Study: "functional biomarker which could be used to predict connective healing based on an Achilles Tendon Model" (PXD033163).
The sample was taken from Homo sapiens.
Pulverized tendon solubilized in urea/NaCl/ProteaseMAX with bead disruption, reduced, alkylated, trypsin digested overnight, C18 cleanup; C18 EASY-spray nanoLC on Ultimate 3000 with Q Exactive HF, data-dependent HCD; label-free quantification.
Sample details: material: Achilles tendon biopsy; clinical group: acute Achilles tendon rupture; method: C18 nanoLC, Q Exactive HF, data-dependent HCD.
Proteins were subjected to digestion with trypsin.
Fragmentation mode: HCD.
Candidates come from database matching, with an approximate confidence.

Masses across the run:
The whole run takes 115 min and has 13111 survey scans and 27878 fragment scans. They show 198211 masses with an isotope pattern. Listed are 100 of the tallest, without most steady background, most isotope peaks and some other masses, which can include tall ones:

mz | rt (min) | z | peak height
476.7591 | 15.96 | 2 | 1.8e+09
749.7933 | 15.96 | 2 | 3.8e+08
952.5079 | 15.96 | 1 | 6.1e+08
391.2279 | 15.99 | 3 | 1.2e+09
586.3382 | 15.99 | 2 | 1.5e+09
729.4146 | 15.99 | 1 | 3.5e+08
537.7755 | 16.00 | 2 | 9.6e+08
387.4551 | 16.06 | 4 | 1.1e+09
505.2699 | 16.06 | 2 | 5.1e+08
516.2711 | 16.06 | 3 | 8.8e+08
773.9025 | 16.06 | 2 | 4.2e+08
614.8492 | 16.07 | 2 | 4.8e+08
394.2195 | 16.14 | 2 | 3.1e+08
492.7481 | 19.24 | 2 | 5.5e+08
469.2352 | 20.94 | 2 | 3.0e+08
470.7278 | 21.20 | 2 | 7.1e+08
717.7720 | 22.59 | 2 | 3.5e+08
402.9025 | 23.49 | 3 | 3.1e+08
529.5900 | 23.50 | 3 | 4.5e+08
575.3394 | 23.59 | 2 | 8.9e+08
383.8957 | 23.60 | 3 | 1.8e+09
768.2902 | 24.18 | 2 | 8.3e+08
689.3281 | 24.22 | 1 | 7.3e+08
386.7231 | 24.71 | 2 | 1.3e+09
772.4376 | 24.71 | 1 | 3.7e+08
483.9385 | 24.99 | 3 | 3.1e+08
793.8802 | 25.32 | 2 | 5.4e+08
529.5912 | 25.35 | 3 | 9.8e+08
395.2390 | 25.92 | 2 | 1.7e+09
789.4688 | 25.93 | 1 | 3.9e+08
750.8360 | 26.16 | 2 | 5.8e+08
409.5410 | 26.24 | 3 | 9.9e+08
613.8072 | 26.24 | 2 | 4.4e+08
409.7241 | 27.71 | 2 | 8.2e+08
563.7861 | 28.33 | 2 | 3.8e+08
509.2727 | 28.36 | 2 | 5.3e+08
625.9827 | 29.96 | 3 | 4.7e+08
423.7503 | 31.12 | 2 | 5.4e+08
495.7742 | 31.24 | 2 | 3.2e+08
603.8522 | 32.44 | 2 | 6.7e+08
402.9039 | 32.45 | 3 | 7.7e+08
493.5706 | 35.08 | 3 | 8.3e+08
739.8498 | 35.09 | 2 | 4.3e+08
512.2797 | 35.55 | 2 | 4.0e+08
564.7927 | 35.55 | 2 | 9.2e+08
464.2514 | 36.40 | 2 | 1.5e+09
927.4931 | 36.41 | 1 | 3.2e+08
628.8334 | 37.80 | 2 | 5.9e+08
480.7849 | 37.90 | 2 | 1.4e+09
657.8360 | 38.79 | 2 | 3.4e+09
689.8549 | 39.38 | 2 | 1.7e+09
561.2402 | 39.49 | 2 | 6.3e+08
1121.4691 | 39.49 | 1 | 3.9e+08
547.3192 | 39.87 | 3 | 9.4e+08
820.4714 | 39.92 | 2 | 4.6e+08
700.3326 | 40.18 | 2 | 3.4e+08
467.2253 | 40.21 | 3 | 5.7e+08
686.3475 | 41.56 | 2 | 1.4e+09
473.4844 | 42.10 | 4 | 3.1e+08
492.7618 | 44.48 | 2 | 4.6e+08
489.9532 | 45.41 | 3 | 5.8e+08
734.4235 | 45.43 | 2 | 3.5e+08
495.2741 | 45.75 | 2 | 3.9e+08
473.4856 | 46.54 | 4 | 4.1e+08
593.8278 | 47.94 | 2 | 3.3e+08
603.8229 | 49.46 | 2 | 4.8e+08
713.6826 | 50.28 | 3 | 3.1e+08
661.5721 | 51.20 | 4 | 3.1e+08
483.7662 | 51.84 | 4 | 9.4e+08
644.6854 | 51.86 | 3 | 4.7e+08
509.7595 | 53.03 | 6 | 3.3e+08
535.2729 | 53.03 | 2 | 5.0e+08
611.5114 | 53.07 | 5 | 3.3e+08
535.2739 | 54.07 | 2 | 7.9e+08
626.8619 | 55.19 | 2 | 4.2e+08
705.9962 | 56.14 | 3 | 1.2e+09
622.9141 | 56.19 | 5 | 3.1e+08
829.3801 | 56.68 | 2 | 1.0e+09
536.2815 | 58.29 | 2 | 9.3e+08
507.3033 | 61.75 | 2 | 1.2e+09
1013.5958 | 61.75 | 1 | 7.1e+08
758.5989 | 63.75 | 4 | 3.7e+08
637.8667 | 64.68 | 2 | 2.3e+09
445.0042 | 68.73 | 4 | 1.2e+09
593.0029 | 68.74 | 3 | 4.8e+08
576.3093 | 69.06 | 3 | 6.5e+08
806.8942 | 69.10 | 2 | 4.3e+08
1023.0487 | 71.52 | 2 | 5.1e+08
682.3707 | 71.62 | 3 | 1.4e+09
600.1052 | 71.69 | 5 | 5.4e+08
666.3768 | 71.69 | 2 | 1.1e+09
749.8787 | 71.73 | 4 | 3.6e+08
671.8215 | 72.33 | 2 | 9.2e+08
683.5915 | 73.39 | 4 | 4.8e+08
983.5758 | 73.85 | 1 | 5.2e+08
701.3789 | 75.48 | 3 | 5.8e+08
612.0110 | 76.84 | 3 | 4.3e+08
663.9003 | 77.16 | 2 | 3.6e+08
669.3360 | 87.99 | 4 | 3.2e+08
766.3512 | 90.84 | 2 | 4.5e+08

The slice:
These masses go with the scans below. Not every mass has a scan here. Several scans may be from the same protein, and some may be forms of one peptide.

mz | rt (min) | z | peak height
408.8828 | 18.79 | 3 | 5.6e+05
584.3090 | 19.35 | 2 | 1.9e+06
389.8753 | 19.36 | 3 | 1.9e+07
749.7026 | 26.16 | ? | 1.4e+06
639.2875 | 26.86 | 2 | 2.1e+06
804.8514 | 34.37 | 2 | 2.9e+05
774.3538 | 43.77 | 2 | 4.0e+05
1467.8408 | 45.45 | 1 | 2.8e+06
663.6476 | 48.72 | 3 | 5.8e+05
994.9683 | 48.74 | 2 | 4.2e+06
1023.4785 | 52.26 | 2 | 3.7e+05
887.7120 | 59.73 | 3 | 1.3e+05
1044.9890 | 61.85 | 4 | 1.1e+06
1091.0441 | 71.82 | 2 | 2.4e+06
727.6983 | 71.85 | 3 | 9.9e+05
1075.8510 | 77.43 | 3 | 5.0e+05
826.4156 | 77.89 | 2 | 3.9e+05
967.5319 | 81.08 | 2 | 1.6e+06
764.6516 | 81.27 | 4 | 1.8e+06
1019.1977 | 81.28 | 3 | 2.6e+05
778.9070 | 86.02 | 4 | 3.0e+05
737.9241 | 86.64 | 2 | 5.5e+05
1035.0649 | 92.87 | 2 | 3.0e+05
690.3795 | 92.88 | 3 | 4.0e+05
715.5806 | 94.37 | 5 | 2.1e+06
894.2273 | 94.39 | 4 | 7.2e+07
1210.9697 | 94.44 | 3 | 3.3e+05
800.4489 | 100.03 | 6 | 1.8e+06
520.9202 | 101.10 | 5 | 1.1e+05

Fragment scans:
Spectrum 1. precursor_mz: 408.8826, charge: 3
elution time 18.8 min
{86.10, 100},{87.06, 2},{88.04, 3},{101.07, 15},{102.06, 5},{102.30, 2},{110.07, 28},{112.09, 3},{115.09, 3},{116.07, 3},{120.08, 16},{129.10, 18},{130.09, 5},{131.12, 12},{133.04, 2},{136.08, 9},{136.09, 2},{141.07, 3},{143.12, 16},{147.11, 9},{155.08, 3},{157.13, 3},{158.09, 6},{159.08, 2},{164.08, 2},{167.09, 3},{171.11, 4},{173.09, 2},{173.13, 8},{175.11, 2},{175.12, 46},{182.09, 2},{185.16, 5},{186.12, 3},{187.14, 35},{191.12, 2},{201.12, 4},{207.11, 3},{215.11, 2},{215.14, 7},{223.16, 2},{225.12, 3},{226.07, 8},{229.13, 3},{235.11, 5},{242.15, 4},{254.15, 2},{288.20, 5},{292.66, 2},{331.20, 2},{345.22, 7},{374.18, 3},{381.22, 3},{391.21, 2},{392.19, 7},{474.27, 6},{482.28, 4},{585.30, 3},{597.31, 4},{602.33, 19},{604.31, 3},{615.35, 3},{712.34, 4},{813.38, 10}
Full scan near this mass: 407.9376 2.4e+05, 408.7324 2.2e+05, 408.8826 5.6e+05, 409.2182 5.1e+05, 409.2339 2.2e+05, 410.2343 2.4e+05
Hits:
* LQAVTDDH[+57.0215]IR (70%)
Peak assignments: immonium L/I (86.10) | y1 (175.12) | immonium H (110.07) | AV-CO internal (143.12) | immonium Q (101.07) | y6 (813.38) | VT-CO internal (173.13) | y1-NH3 (158.09) | y2 (288.20) | y4 (597.31) | VT internal (201.12) | AV internal (171.11) | y5 (712.34) | y3 (482.28) | b2 (242.15) | b2-NH3 (225.12) | immonium D (88.04) | immonium R-NH3 (112.09)

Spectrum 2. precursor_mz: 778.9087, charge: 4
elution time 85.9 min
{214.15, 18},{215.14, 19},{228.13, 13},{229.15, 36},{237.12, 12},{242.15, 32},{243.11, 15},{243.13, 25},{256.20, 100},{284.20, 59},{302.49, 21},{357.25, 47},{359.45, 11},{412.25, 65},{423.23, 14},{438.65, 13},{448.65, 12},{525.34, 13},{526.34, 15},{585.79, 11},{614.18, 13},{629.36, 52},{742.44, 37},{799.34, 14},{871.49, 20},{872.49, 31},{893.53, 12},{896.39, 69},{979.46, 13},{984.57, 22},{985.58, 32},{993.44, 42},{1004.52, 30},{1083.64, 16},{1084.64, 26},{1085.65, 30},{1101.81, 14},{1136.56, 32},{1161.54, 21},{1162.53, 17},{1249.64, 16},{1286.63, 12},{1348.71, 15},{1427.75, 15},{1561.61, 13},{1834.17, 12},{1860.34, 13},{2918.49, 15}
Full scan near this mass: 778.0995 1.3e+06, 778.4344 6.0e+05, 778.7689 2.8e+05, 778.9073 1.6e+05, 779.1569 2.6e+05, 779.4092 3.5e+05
Hits:
* [+57.0215]-LLQLPLGFLYVHHTYVPAPPC[+57.0215]TDFTR (40%)
Peak assignments: a2 (256.20) | y7 (896.39) | b3 (412.25) | b2 (284.20) | y8 (993.44) | y10 (1161.54) | y3 (423.23) | y6 (799.34) | b4 (525.34)

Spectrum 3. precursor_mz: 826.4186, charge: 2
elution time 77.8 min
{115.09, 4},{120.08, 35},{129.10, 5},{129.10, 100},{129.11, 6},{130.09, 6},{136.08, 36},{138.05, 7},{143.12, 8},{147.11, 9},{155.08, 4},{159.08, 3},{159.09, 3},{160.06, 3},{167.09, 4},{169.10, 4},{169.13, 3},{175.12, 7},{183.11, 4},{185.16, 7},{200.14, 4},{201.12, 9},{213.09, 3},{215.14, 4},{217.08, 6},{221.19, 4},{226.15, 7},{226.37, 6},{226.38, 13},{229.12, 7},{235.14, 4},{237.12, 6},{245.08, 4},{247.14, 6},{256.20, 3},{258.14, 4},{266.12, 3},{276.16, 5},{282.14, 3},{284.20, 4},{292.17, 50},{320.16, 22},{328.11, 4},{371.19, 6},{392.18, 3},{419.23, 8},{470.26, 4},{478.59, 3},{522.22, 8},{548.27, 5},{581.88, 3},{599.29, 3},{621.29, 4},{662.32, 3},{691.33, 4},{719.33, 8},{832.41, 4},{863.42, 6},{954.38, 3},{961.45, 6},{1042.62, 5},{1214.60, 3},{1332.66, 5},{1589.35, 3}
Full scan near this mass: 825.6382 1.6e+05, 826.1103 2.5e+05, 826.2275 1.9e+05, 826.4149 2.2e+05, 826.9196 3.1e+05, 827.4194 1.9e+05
Hits:
* [+57.0215]-VYVELQELVMDEK (75%)
Peak assignments: a1 (129.10) | a2 (292.17) | immonium Y (136.08) | b2 (320.16) | y1 (147.11) | VE-CO internal (201.12) | b3 (419.23) | y4 (522.22) | VE internal (229.12) | ELQ internal (371.19) | DE-CO internal (217.08) | y1-NH3 (130.09) | y7 (863.42) | y11 (1332.66) | b4 (548.27) | y2 (276.16) | y2-H2O (258.14) | DE internal (245.08) | y5 (621.29) | VELQ internal (470.26) | YVE internal (392.18)

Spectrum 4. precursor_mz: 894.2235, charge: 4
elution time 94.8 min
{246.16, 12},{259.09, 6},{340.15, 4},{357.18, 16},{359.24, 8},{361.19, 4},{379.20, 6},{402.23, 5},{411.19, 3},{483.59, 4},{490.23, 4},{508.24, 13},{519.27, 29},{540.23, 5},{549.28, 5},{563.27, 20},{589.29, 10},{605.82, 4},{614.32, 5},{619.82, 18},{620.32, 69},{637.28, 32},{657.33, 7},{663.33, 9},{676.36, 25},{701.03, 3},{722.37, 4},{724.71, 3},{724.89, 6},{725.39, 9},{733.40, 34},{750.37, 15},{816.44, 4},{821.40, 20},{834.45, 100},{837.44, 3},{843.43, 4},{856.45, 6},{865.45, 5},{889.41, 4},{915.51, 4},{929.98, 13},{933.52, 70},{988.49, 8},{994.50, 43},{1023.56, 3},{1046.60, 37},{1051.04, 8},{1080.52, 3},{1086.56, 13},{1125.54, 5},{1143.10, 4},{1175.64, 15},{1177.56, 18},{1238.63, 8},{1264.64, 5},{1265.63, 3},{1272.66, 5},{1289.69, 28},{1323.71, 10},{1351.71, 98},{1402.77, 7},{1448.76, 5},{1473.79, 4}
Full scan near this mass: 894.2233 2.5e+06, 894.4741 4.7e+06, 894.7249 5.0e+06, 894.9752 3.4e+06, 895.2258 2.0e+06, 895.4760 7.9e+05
Hits:
* SGNTFRPEVHLLPPPSEELALNELVTLTC[+57.0215]LAR (99%)
Peak assignments: y7 (834.45) | b12 (1351.71) | y8 (933.52) | y5 (620.32) | b18^2+ (994.50) | y9 (1046.60) | y6 (733.40) | PPPSEE internal (637.28) | y4 (519.27) | y11 (1289.69) | b12^2+ (676.36) | b10^2+ (563.27) | b11^2+ (619.82) | LNE internal (357.18) | y10 (1175.64) | PPPSE internal (508.24) | b20^2+ (1086.56) | b17^2+ (929.98) | y2 (246.16) | a12 (1323.71) | b13^2+ M+1 (725.39) | b9 (988.49) | b11 (1238.63) | y3 (359.24) | b19^2+ (1051.04) | y12 (1402.77) | EE internal (259.09) | b13^2+ (724.89) | b16-H2O^2+ (856.45) | PPPS internal (379.20) | b10 (1125.54) | b23^2+ (1264.64) | y11-NH3 (1272.66) | PPSEE internal (540.23) | b13 (1448.76) | b16^2+ (865.45) | b23^3+ (843.43) | b21^2+ (1143.10) | b8 (889.41) | y8-H2O (915.51) | y7-H2O (816.44) | b13^3+ (483.59) | b19^3+ (701.03) | b20^3+ (724.71) | PPSE internal (411.19)

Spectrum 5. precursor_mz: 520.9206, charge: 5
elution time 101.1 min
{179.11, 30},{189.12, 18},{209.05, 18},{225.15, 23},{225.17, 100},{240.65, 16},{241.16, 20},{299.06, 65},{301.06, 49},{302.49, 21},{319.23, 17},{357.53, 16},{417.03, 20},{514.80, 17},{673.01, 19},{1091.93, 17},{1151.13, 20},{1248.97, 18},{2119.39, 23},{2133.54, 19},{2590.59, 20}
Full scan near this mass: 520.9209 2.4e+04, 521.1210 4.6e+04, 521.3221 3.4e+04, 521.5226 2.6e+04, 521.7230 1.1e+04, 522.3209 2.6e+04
Hits: unassigned

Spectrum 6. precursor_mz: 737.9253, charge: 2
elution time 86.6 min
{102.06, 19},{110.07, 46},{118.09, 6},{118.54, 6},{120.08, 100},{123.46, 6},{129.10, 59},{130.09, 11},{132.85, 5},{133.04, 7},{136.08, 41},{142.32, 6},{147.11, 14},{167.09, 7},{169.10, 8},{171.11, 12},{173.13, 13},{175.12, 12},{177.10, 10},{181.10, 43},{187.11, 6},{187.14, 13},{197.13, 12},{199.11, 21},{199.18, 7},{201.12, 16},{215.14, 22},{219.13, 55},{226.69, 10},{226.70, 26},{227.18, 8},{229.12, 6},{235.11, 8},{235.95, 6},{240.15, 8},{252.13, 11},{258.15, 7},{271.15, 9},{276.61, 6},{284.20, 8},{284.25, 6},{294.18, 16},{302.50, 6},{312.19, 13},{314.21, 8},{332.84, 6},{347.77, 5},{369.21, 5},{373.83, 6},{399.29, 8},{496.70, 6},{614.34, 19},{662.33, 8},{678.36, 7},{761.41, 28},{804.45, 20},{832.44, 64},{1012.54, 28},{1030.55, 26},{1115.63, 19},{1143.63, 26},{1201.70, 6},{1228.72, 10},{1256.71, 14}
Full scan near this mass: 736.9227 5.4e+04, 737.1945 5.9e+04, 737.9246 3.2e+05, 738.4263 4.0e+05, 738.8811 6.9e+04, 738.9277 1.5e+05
Hits:
* RNPFVFAPTLLTV (99%)
Peak assignments: immonium F (120.08) | b7 (832.44) | y2 (219.13) | b6 (761.41) | b9-H2O (1012.54) | b10 (1143.63) | b9 (1030.55) | a7 (804.45) | a10 (1115.63) | b5 (614.34) | PTL-H2O internal (294.18) | y2-H2O (201.12) | b11 (1256.71) | PTL internal (312.19) | a11 (1228.72) | b2 (271.15) | y3-H2O (314.21) | y1 (118.09)

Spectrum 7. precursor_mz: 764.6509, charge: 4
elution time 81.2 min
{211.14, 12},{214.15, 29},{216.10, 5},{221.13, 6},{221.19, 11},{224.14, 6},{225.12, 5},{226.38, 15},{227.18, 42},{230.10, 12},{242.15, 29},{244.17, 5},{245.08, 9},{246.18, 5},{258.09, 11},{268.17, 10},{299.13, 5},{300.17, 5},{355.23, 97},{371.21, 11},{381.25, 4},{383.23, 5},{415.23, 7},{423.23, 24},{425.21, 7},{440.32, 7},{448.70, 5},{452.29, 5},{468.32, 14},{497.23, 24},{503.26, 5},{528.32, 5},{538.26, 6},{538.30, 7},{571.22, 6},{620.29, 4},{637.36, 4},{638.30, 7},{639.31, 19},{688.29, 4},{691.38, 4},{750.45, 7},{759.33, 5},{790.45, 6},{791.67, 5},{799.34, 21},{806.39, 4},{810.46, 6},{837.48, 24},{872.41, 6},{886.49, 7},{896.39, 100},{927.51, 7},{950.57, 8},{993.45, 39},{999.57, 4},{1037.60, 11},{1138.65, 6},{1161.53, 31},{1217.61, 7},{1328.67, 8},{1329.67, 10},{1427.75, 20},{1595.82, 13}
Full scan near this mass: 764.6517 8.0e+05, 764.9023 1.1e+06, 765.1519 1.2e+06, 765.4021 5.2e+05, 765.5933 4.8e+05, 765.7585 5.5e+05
Hits:
* LLQLPLGFLYVHHTYVPAPPC[+57.0215]TDFTR (90%)
Peak assignments: y7 (896.39) | b3 (355.23) | b2 (227.18) | y8 (993.45) | y10 (1161.53) | LQ-CO internal (214.15) | LQ internal (242.15) | y3 (423.23) | y8^2+ (497.23) | y6 (799.34) | y5 (639.31) | b4 (468.32) | PC[+57.0215]-CO internal (230.10) | LP internal (211.14) | PC[+57.0215] internal (258.09) | PLG internal (268.17) | a4 (440.32) | PLGF internal (415.23) | PPC[+57.0215]TD internal (571.22) | y4 (538.26) | LQLP internal (452.29) | PLGFL internal (528.32) | y7^2+ (448.70) | LPLG internal (381.25) | PLGFLY internal (691.38)
Another precursor seems to contribute: EDFTSLSLVLYSR/2 at m/z 765.40, with b2 (245.08) | y3 (425.21) | y4 (538.30) | y5 (637.36) | y6 (750.45) | y7 (837.48) | y8 (950.57) | y9 (1037.60) | y10 (1138.65)

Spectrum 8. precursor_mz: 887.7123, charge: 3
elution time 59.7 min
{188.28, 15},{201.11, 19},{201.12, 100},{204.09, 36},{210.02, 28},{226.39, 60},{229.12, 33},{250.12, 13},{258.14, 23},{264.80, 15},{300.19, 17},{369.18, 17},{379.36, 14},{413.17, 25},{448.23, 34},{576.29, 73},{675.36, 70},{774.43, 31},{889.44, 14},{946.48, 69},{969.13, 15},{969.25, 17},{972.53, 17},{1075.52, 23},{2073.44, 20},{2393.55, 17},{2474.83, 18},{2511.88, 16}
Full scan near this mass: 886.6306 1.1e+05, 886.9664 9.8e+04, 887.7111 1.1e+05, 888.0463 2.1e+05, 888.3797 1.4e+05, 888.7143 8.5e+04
Hits:
* SLVEDVSSNYDGC[+57.0215]C[+57.0215]EGDVVQC[+57.0215]IR (90%)
Peak assignments: b2 (201.12) | y4 (576.29) | y5 (675.36) | y8 (946.48) | y3 (448.23) | VE internal (229.12) | y6 (774.43) | y9 (1075.52) | b3 (300.19) | y7 (889.44)

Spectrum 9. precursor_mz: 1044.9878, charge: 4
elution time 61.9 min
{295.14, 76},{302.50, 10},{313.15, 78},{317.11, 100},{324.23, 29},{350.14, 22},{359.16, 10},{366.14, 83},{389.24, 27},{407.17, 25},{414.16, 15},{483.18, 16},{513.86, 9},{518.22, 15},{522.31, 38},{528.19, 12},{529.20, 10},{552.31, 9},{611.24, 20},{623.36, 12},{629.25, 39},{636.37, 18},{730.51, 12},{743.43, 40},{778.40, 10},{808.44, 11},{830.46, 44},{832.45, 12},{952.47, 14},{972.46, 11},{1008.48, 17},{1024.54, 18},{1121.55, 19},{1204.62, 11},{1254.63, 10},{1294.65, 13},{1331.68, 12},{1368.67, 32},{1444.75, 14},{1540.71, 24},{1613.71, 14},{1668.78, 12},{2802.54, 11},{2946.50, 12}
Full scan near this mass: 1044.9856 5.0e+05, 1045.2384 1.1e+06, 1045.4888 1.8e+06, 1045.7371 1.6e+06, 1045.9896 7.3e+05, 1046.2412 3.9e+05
Hits:
* [+57.0215]-SGDPSQPLLPQHSSLETQLFC[+57.0215]EQGDGGTEGHSPSGILEK (40%)
Peak assignments: b3 (317.11) | PSQ internal (313.15) | PSQ-H2O internal (295.14) | y8 (830.46) | y7 (743.43) | b6 (629.25) | y14 (1368.67) | PLL internal (324.23) | y3 (389.24) | y16 (1540.71) | b6-H2O (611.24) | y10 (1024.54) | PSQPLL internal (636.37) | b5-H2O (483.18) | b4 (414.16) | b9 (952.47) | y17 (1668.78) | ETQ internal (359.16) | y12 (1254.63)

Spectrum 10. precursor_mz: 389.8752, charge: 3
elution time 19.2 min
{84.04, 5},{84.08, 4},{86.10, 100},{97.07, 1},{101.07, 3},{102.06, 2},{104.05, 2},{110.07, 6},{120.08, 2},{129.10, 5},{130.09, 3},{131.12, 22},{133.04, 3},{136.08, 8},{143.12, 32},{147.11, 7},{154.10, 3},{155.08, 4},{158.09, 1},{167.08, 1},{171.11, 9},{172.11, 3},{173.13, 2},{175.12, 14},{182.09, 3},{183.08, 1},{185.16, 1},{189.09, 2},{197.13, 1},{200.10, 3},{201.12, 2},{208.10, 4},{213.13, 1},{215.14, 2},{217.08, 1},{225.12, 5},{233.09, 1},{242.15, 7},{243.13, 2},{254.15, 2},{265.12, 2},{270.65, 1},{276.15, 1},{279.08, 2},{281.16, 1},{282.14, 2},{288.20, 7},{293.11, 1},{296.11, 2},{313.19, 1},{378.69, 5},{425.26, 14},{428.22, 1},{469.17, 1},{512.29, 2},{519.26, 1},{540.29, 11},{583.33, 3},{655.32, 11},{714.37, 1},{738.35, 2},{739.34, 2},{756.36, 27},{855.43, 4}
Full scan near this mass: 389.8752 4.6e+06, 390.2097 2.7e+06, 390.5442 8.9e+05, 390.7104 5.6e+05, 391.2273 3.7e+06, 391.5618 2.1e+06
Hits:
* LQAVTDDHIR (99%)
Peak assignments: immonium L/I (86.10) | AV-CO internal (143.12) | y6 (756.36) | y1 (175.12) | y3 (425.26) | y5 (655.32) | y4 (540.29) | AV internal (171.11) | y2 (288.20) | b2 (242.15) | immonium H (110.07) | b2-NH3 (225.12) | immonium Q-NH3 (84.04) | y6^2+ (378.69) | y7 (855.43) | QA-CO internal (172.11) | immonium Q (101.07) | QA internal (200.10) | VT-CO internal (173.13) | VT internal (201.12) | y6-H2O (738.35) | y6-NH3 (739.34) | TD-CO internal (189.09) | TD internal (217.08) | y7^2+ (428.22) | y4^2+ (270.65) | TDDH internal (469.17) | y1-NH3 (158.09) | y9-NH3^2+ (519.26) | b3 (313.19) | y3^2+ (213.13)

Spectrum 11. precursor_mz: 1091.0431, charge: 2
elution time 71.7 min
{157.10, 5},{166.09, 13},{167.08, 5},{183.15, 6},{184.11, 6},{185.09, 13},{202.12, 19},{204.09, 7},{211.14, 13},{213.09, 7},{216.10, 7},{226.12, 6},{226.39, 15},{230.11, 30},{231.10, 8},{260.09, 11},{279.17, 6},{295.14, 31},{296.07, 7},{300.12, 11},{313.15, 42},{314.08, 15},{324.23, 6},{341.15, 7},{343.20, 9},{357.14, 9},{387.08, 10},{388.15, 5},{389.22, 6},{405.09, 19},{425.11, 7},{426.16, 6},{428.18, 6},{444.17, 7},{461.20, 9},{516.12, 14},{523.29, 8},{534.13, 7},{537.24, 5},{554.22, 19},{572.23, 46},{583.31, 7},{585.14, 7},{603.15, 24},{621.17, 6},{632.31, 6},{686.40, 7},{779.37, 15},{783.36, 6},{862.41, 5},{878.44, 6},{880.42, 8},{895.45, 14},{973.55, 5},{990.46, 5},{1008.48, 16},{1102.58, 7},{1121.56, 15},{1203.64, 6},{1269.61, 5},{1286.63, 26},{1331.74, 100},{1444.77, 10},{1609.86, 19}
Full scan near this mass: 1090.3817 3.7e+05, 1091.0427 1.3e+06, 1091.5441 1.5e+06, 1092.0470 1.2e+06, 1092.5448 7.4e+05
Hits:
* SGDPSQPLLPQHSSLETQLF (90%)
Peak assignments: b6 (572.23) | PSQ internal (313.15) | PSQ-H2O internal (295.14) | y11 (1286.63) | b6-H2O (554.22) | y14 (1609.86) | b9 (895.45) | y1 (166.09) | b3 (260.09) | DPS internal (300.12) | TQL internal (343.20) | b4 (357.14) | PSQPL internal (523.29) | b5 (444.17) | PLLPQH internal (686.40) | DPSQ internal (428.18) | PLL internal (324.23) | y2 (279.17) | y3-H2O (389.22) | b5-H2O (426.16) | y11-NH3 (1269.61) | PQHSS internal (537.24)

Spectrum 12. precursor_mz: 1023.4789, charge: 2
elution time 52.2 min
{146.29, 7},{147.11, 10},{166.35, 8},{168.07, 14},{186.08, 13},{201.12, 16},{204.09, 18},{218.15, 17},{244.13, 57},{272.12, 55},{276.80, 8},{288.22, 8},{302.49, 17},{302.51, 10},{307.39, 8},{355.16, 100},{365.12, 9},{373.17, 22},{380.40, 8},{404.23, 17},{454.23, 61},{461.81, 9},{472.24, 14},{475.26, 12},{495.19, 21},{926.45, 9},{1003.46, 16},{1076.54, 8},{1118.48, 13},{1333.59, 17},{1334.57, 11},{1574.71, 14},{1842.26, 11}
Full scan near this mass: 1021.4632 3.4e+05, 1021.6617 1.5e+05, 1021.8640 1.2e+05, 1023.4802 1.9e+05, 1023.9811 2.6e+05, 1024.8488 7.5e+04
Hits:
* [+57.0215]-DVTVLQNTDGNNNEAWAK (65%)
* D[+57.0215]VTVLQNTDGNNNEAWAK (5%)
The peaks do not settle the modification site.
Peak assignments for the leading candidate: b3-H2O (355.16) | b4-H2O (454.23) | a2 (244.13) | b2 (272.12) | b3 (373.17) | y3 (404.23) | y2 (218.15) | y12 (1333.59) | y9 (1003.46) | y2-NH3 (201.12) | y14 (1574.71) | b4 (472.24) | y10 (1118.48) | y4 (475.26) | y1 (147.11)

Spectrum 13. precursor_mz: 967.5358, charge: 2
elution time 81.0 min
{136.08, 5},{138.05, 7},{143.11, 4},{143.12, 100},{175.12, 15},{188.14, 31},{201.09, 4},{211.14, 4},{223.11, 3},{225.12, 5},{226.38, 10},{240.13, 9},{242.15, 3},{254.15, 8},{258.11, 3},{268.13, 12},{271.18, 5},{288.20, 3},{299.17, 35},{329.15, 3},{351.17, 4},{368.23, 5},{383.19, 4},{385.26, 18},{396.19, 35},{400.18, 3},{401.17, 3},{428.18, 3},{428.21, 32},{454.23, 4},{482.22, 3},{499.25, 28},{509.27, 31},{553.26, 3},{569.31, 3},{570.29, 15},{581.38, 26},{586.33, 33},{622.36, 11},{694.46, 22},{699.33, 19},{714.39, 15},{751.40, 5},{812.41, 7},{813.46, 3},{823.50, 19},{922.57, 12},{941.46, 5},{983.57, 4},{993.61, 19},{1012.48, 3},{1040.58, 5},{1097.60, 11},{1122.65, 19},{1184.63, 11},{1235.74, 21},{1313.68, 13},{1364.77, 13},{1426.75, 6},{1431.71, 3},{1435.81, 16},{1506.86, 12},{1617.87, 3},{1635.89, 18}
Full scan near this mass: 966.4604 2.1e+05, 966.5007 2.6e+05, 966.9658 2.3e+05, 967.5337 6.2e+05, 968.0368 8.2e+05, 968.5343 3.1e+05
Hits:
* [+57.0215]-LQEAAELEAVELPVPIR (65%)
Peak assignments: a1 (143.12) | b2 (299.17) | b3 (428.21) | b4 (499.25) | y5 (581.38) | y6 (694.46) | y11 (1235.74) | b6 (699.33) | y7 (823.50) | y9 (993.61) | y10 (1122.65) | y15 (1635.89) | y3 (385.26) | y13 (1435.81) | b5 (570.29) | y1 (175.12) | y12 (1364.77) | y8 (922.57) | y14 (1506.86) | b7 (812.41) | a2 (271.18) | y3-NH3 (368.23) | b8 (941.46) | LP internal (211.14) | EA internal (201.09) | QE internal (258.11) | b5-NH3 (553.26) | b9 (1012.48) | QEA internal (329.15) | EAAE internal (401.17) | b4-NH3 (482.22) | y15-H2O (1617.87) | y2 (288.20) | QEAA internal (400.18)

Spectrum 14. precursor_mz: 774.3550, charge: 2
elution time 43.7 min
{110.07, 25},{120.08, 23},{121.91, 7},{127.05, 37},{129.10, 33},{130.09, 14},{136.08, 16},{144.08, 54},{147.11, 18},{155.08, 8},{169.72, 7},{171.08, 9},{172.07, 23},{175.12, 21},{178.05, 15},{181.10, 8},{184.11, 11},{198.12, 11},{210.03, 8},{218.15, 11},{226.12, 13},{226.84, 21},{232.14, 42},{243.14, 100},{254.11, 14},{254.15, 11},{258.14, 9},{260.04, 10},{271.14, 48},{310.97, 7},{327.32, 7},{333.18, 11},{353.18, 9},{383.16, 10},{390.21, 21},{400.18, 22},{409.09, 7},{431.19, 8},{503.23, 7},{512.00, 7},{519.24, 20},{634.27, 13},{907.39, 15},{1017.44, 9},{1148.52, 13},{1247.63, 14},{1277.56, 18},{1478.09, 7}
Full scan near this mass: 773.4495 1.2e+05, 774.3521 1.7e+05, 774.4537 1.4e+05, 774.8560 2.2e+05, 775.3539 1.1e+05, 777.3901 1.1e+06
Hits:
* [+57.0215]-NVELQC[+57.0215]LDADDAK (70%)
Peak assignments: a2 (243.14) | a1 (144.08) | b2 (271.14) | y1-H2O (129.10) | b1 (172.07) | b3 (400.18) | y5 (519.24) | y11 (1277.56) | y1 (147.11) | y8 (907.39) | y1-NH3 (130.09) | b2-NH3 (254.11) | y10 (1148.52) | y6 (634.27) | y2 (218.15) | y3 (333.18) | b3-NH3 (383.16) | y9-H2O (1017.44)

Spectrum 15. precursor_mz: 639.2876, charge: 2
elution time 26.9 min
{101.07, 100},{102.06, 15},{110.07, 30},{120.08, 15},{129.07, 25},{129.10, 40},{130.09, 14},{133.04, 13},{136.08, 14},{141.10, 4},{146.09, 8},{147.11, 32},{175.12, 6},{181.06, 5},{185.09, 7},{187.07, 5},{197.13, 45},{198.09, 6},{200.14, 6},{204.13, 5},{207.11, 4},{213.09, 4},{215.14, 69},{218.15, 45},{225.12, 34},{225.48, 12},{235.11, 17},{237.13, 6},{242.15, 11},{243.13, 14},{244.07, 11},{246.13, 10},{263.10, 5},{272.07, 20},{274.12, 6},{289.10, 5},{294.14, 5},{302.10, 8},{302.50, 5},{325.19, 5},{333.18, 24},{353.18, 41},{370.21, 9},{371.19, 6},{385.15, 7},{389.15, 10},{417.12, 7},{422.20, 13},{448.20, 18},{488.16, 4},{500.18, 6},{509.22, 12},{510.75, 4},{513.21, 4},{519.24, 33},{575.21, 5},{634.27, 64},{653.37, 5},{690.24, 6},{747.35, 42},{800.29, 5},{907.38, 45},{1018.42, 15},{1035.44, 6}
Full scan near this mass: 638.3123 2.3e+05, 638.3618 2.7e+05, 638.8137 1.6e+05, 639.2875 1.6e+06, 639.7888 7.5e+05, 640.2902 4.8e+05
Hits:
* ELQC[+57.0215]LDADDAK (99%)
Peak assignments: immonium Q (101.07) | a2 (215.14) | y6 (634.27) | y8 (907.38) | y2 (218.15) | y7 (747.35) | b3-H2O (353.18) | y1-H2O (129.10) | b2-H2O (225.12) | y5 (519.24) | y1 (147.11) | y3 (333.18) | y4 (448.20) | a1 (102.06) | y9-NH3 (1018.42) | b2 (243.13) | y1-NH3 (130.09) | immonium C(cam) (133.04) | y9-H2O^2+ (509.22) | LQ internal (242.15) | C[+57.0215]L-CO internal (246.13) | C[+57.0215]LD internal (389.15) | DAD internal (302.10) | DADD internal (417.12) | b3 (371.19) | y2-H2O (200.14) | y9 (1035.44) | C[+57.0215]L internal (274.12) | DA internal (187.07) | QC[+57.0215] internal (289.10) | b4-H2O (513.21)

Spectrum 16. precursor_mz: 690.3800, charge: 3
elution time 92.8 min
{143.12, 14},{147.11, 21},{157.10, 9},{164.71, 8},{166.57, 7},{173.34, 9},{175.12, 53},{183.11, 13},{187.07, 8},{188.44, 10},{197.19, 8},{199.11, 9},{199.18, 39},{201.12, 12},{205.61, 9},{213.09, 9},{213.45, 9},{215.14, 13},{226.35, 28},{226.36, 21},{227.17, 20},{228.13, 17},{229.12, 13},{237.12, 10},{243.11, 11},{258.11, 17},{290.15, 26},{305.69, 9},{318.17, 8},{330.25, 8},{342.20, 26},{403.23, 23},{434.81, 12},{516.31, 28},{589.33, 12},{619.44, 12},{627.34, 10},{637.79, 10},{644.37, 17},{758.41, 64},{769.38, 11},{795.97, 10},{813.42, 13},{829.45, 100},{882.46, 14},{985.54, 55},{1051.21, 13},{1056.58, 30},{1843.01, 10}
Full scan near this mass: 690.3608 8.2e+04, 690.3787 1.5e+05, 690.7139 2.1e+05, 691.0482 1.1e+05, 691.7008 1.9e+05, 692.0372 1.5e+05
Hits:
* LLDLQETSLAGVANQLLDR (99%)
Peak assignments: y7 (829.45) | y6 (758.41) | y9 (985.54) | y1 (175.12) | a2 (199.18) | y10 (1056.58) | y4 (516.31) | y2 (290.15) | b3 (342.20) | y3 (403.23) | b2 (227.17) | QE internal (258.11) | y5 (644.37) | AGV internal (228.13) | b8-H2O (882.46) | SL-H2O internal (183.11) | LD internal (229.12) | SL internal (201.12) | NQ internal (243.11) | y5-NH3 (627.34) | GV internal (157.10)

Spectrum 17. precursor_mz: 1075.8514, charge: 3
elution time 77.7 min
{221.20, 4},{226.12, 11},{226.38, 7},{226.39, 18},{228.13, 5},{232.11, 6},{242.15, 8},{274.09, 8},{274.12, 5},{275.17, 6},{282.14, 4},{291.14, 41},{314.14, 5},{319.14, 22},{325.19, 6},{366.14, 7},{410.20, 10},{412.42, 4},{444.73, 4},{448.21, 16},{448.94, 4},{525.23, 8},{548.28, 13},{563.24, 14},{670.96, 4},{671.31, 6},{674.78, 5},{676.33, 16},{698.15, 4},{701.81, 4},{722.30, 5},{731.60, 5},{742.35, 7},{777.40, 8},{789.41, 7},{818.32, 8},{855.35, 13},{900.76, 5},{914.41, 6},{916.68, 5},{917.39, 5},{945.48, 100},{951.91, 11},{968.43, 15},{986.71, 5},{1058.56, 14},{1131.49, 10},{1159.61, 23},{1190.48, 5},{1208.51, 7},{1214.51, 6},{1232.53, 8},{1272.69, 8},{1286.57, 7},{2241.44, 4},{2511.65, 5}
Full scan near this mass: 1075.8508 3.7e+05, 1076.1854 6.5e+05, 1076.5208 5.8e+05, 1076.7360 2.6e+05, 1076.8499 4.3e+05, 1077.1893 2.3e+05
Hits:
* [+57.0215]-NFPPSQDASGDLYTTSSQLTLPATQC[+57.0215]LAGK (35%)
Peak assignments: y9 (945.48) | a2 (291.14) | y11 (1159.61) | b2 (319.14) | y10 (1058.56) | y5 (548.28) | PPSQ internal (410.20) | y12 (1272.69) | y7 (777.40) | PPSQD internal (525.23) | QL internal (242.15) | b12 (1286.57) | PATQC[+57.0215]L internal (671.31) | b8 (914.41) | y3 (275.17) | C[+57.0215]L internal (274.12) | PPS internal (282.14)

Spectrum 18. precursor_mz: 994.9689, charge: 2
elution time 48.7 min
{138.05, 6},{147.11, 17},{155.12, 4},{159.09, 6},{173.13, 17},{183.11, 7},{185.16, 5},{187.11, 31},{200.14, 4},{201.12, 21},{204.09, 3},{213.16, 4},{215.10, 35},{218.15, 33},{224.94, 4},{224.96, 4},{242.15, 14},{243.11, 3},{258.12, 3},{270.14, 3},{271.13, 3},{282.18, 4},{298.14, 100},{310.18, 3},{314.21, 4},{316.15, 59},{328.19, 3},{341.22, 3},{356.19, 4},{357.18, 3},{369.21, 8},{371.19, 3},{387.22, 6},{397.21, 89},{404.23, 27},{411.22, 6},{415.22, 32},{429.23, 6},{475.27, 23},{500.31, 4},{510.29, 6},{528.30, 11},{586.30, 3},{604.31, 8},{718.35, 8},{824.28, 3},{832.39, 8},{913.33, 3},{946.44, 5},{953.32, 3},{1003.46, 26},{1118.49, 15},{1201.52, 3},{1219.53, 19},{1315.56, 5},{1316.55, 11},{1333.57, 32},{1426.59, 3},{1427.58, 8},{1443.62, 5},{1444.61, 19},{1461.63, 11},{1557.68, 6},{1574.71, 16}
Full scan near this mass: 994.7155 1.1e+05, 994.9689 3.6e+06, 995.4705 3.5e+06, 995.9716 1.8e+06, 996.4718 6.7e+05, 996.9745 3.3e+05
Hits:
* DVTVLQNTDGNNNEAWAK (99%)
Peak assignments: b3-H2O (298.14) | b4-H2O (397.21) | b3 (316.15) | b2 (215.10) | y2 (218.15) | b4 (415.22) | y12 (1333.57) | a2 (187.11) | y3 (404.23) | y9 (1003.46) | y4 (475.27) | y2-NH3 (201.12) | y13-NH3 (1444.61) | y11 (1219.53) | y1 (147.11) | y14 (1574.71) | y10 (1118.49) | LQ internal (242.15) | y12-NH3 (1316.55) | y13 (1461.63) | b5 (528.30) | y6 (718.35) | y5 (604.31) | y7 (832.39) | immonium W (159.09) | y14-NH3 (1557.68) | b5-H2O (510.29) | a4 (387.22) | VL-CO internal (185.16) | y13-H2O (1443.62) | y12-H2O (1315.56) | y8 (946.44) | TVL internal (314.21) | VL internal (213.16) | a5 (500.31) | LQN internal (356.19) | y2-H2O (200.14) | QN internal (243.11) | VLQ internal (341.22) | AW internal (258.12) | y11-H2O (1201.52) | y5-H2O (586.30)

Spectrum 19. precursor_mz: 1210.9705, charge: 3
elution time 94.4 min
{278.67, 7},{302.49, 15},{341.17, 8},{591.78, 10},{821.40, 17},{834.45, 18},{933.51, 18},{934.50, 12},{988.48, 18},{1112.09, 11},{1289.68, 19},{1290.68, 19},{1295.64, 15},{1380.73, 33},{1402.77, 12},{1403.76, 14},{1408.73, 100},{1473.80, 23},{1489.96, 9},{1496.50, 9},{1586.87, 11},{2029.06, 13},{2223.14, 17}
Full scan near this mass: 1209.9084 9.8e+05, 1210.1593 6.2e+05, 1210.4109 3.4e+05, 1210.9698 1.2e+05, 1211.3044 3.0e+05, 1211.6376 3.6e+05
Hits:
* SGNTFRPEVH[+57.0215]LLPPPSEELALNELVTLTC[+57.0215]LAR (35%)
Peak assignments: b12 (1408.73) | a12 (1380.73) | y13 (1473.80) | y11 M+1 (1290.68) | y11 (1289.68) | y8 (933.51) | y7 (834.45) | b9 (988.48) | y20 (2223.14) | b11 (1295.64) | y12 M+1 (1403.76) | y18 (2029.06) | y12 (1402.77) | y14 (1586.87) | y20^2+ (1112.09) | b10^2+ (591.78)

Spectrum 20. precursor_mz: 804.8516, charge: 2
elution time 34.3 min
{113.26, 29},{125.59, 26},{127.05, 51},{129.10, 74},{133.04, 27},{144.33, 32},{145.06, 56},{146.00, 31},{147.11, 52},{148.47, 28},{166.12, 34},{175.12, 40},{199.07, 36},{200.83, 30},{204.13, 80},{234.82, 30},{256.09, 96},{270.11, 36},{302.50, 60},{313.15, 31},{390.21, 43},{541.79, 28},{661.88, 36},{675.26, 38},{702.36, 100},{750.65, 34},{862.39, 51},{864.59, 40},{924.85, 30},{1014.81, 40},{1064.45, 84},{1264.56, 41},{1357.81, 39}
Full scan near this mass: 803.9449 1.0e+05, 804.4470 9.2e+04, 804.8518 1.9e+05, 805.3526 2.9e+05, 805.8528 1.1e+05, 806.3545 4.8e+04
Hits:
* GSEASLSDC[+57.0215]PSGAWGK (99%)
Peak assignments: y7 (702.36) | b3-H2O (256.09) | y10 (1064.45) | y2 (204.13) | y1-H2O (129.10) | b2 (145.06) | y1 (147.11) | y8 (862.39) | b2-H2O (127.05) | y3 (390.21) | y12 (1264.56) | PSGA internal (313.15) | immonium C(cam) (133.04)

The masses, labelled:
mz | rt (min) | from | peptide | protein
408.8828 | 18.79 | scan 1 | LQAVTDDH[+57.0215]IR (uncertain) | BLVRB, if the peptide is right
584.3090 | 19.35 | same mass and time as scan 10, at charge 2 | LQAVTDDHIR | BLVRB
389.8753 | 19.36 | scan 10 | LQAVTDDHIR | BLVRB
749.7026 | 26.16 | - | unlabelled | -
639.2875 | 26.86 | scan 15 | ELQC[+57.0215]LDADDAK | SLC4A1
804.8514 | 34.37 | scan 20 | GSEASLSDC[+57.0215]PSGAWGK | SSC5D
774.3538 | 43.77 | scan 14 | [+57.0215]-NVELQC[+57.0215]LDADDAK (uncertain) | SLC4A1, if the peptide is right
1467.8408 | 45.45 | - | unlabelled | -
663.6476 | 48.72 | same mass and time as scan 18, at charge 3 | DVTVLQNTDGNNNEAWAK | LTF
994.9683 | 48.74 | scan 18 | DVTVLQNTDGNNNEAWAK | LTF
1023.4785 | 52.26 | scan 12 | [+57.0215]-DVTVLQNTDGNNNEAWAK (uncertain) | LTF, if the peptide is right
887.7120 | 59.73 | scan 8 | SLVEDVSSNYDGC[+57.0215]C[+57.0215]EGDVVQC[+57.0215]IR | AFM
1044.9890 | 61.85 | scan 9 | [+57.0215]-SGDPSQPLLPQHSSLETQLFC[+57.0215]EQGDGGTEGHSPSGILEK (only a guess) | SLC4A1, if the peptide is right
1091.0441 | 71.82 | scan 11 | SGDPSQPLLPQHSSLETQLF | SLC4A1
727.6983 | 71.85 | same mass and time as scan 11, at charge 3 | SGDPSQPLLPQHSSLETQLF | SLC4A1
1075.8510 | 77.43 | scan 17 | [+57.0215]-NFPPSQDASGDLYTTSSQLTLPATQC[+57.0215]LAGK (only a guess) | IGHA1, if the peptide is right
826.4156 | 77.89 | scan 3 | [+57.0215]-VYVELQELVMDEK (uncertain) | SLC4A1, if the peptide is right
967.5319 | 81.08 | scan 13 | [+57.0215]-LQEAAELEAVELPVPIR (uncertain) | SLC4A1, if the peptide is right
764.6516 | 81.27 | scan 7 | LLQLPLGFLYVHHTYVPAPPC[+57.0215]TDFTR | PGLYRP2
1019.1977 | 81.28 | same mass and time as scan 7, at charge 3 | LLQLPLGFLYVHHTYVPAPPC[+57.0215]TDFTR | PGLYRP2
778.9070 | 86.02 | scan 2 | [+57.0215]-LLQLPLGFLYVHHTYVPAPPC[+57.0215]TDFTR (only a guess) | PGLYRP2, if the peptide is right
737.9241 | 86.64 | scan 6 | RNPFVFAPTLLTV | AFM
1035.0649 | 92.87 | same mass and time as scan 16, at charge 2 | LLDLQETSLAGVANQLLDR | SLC4A1
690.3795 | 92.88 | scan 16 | LLDLQETSLAGVANQLLDR | SLC4A1
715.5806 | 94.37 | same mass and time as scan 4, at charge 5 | SGNTFRPEVHLLPPPSEELALNELVTLTC[+57.0215]LAR | IGHA1 (or a close relative)
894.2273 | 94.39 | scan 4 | SGNTFRPEVHLLPPPSEELALNELVTLTC[+57.0215]LAR | IGHA1 (or a close relative)
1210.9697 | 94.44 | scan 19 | SGNTFRPEVH[+57.0215]LLPPPSEELALNELVTLTC[+57.0215]LAR (only a guess) | IGHA1 (or a close relative), if the peptide is right
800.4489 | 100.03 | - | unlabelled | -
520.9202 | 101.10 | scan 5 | unlabelled | -

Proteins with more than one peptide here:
- Scans 6 and 8: 2 peptides of Afamin (AFM, P43652). These scans cover residues 169-181 and 257-279 of its 599 residues.
- Scans 11, 15 and 16: 3 peptides of Band 3 anion transport protein (SLC4A1, P02730). These scans cover residues 120-138, 181-200 and 882-892 of its 911 residues. Scans 3, 9, 13 and 14 may belong here too.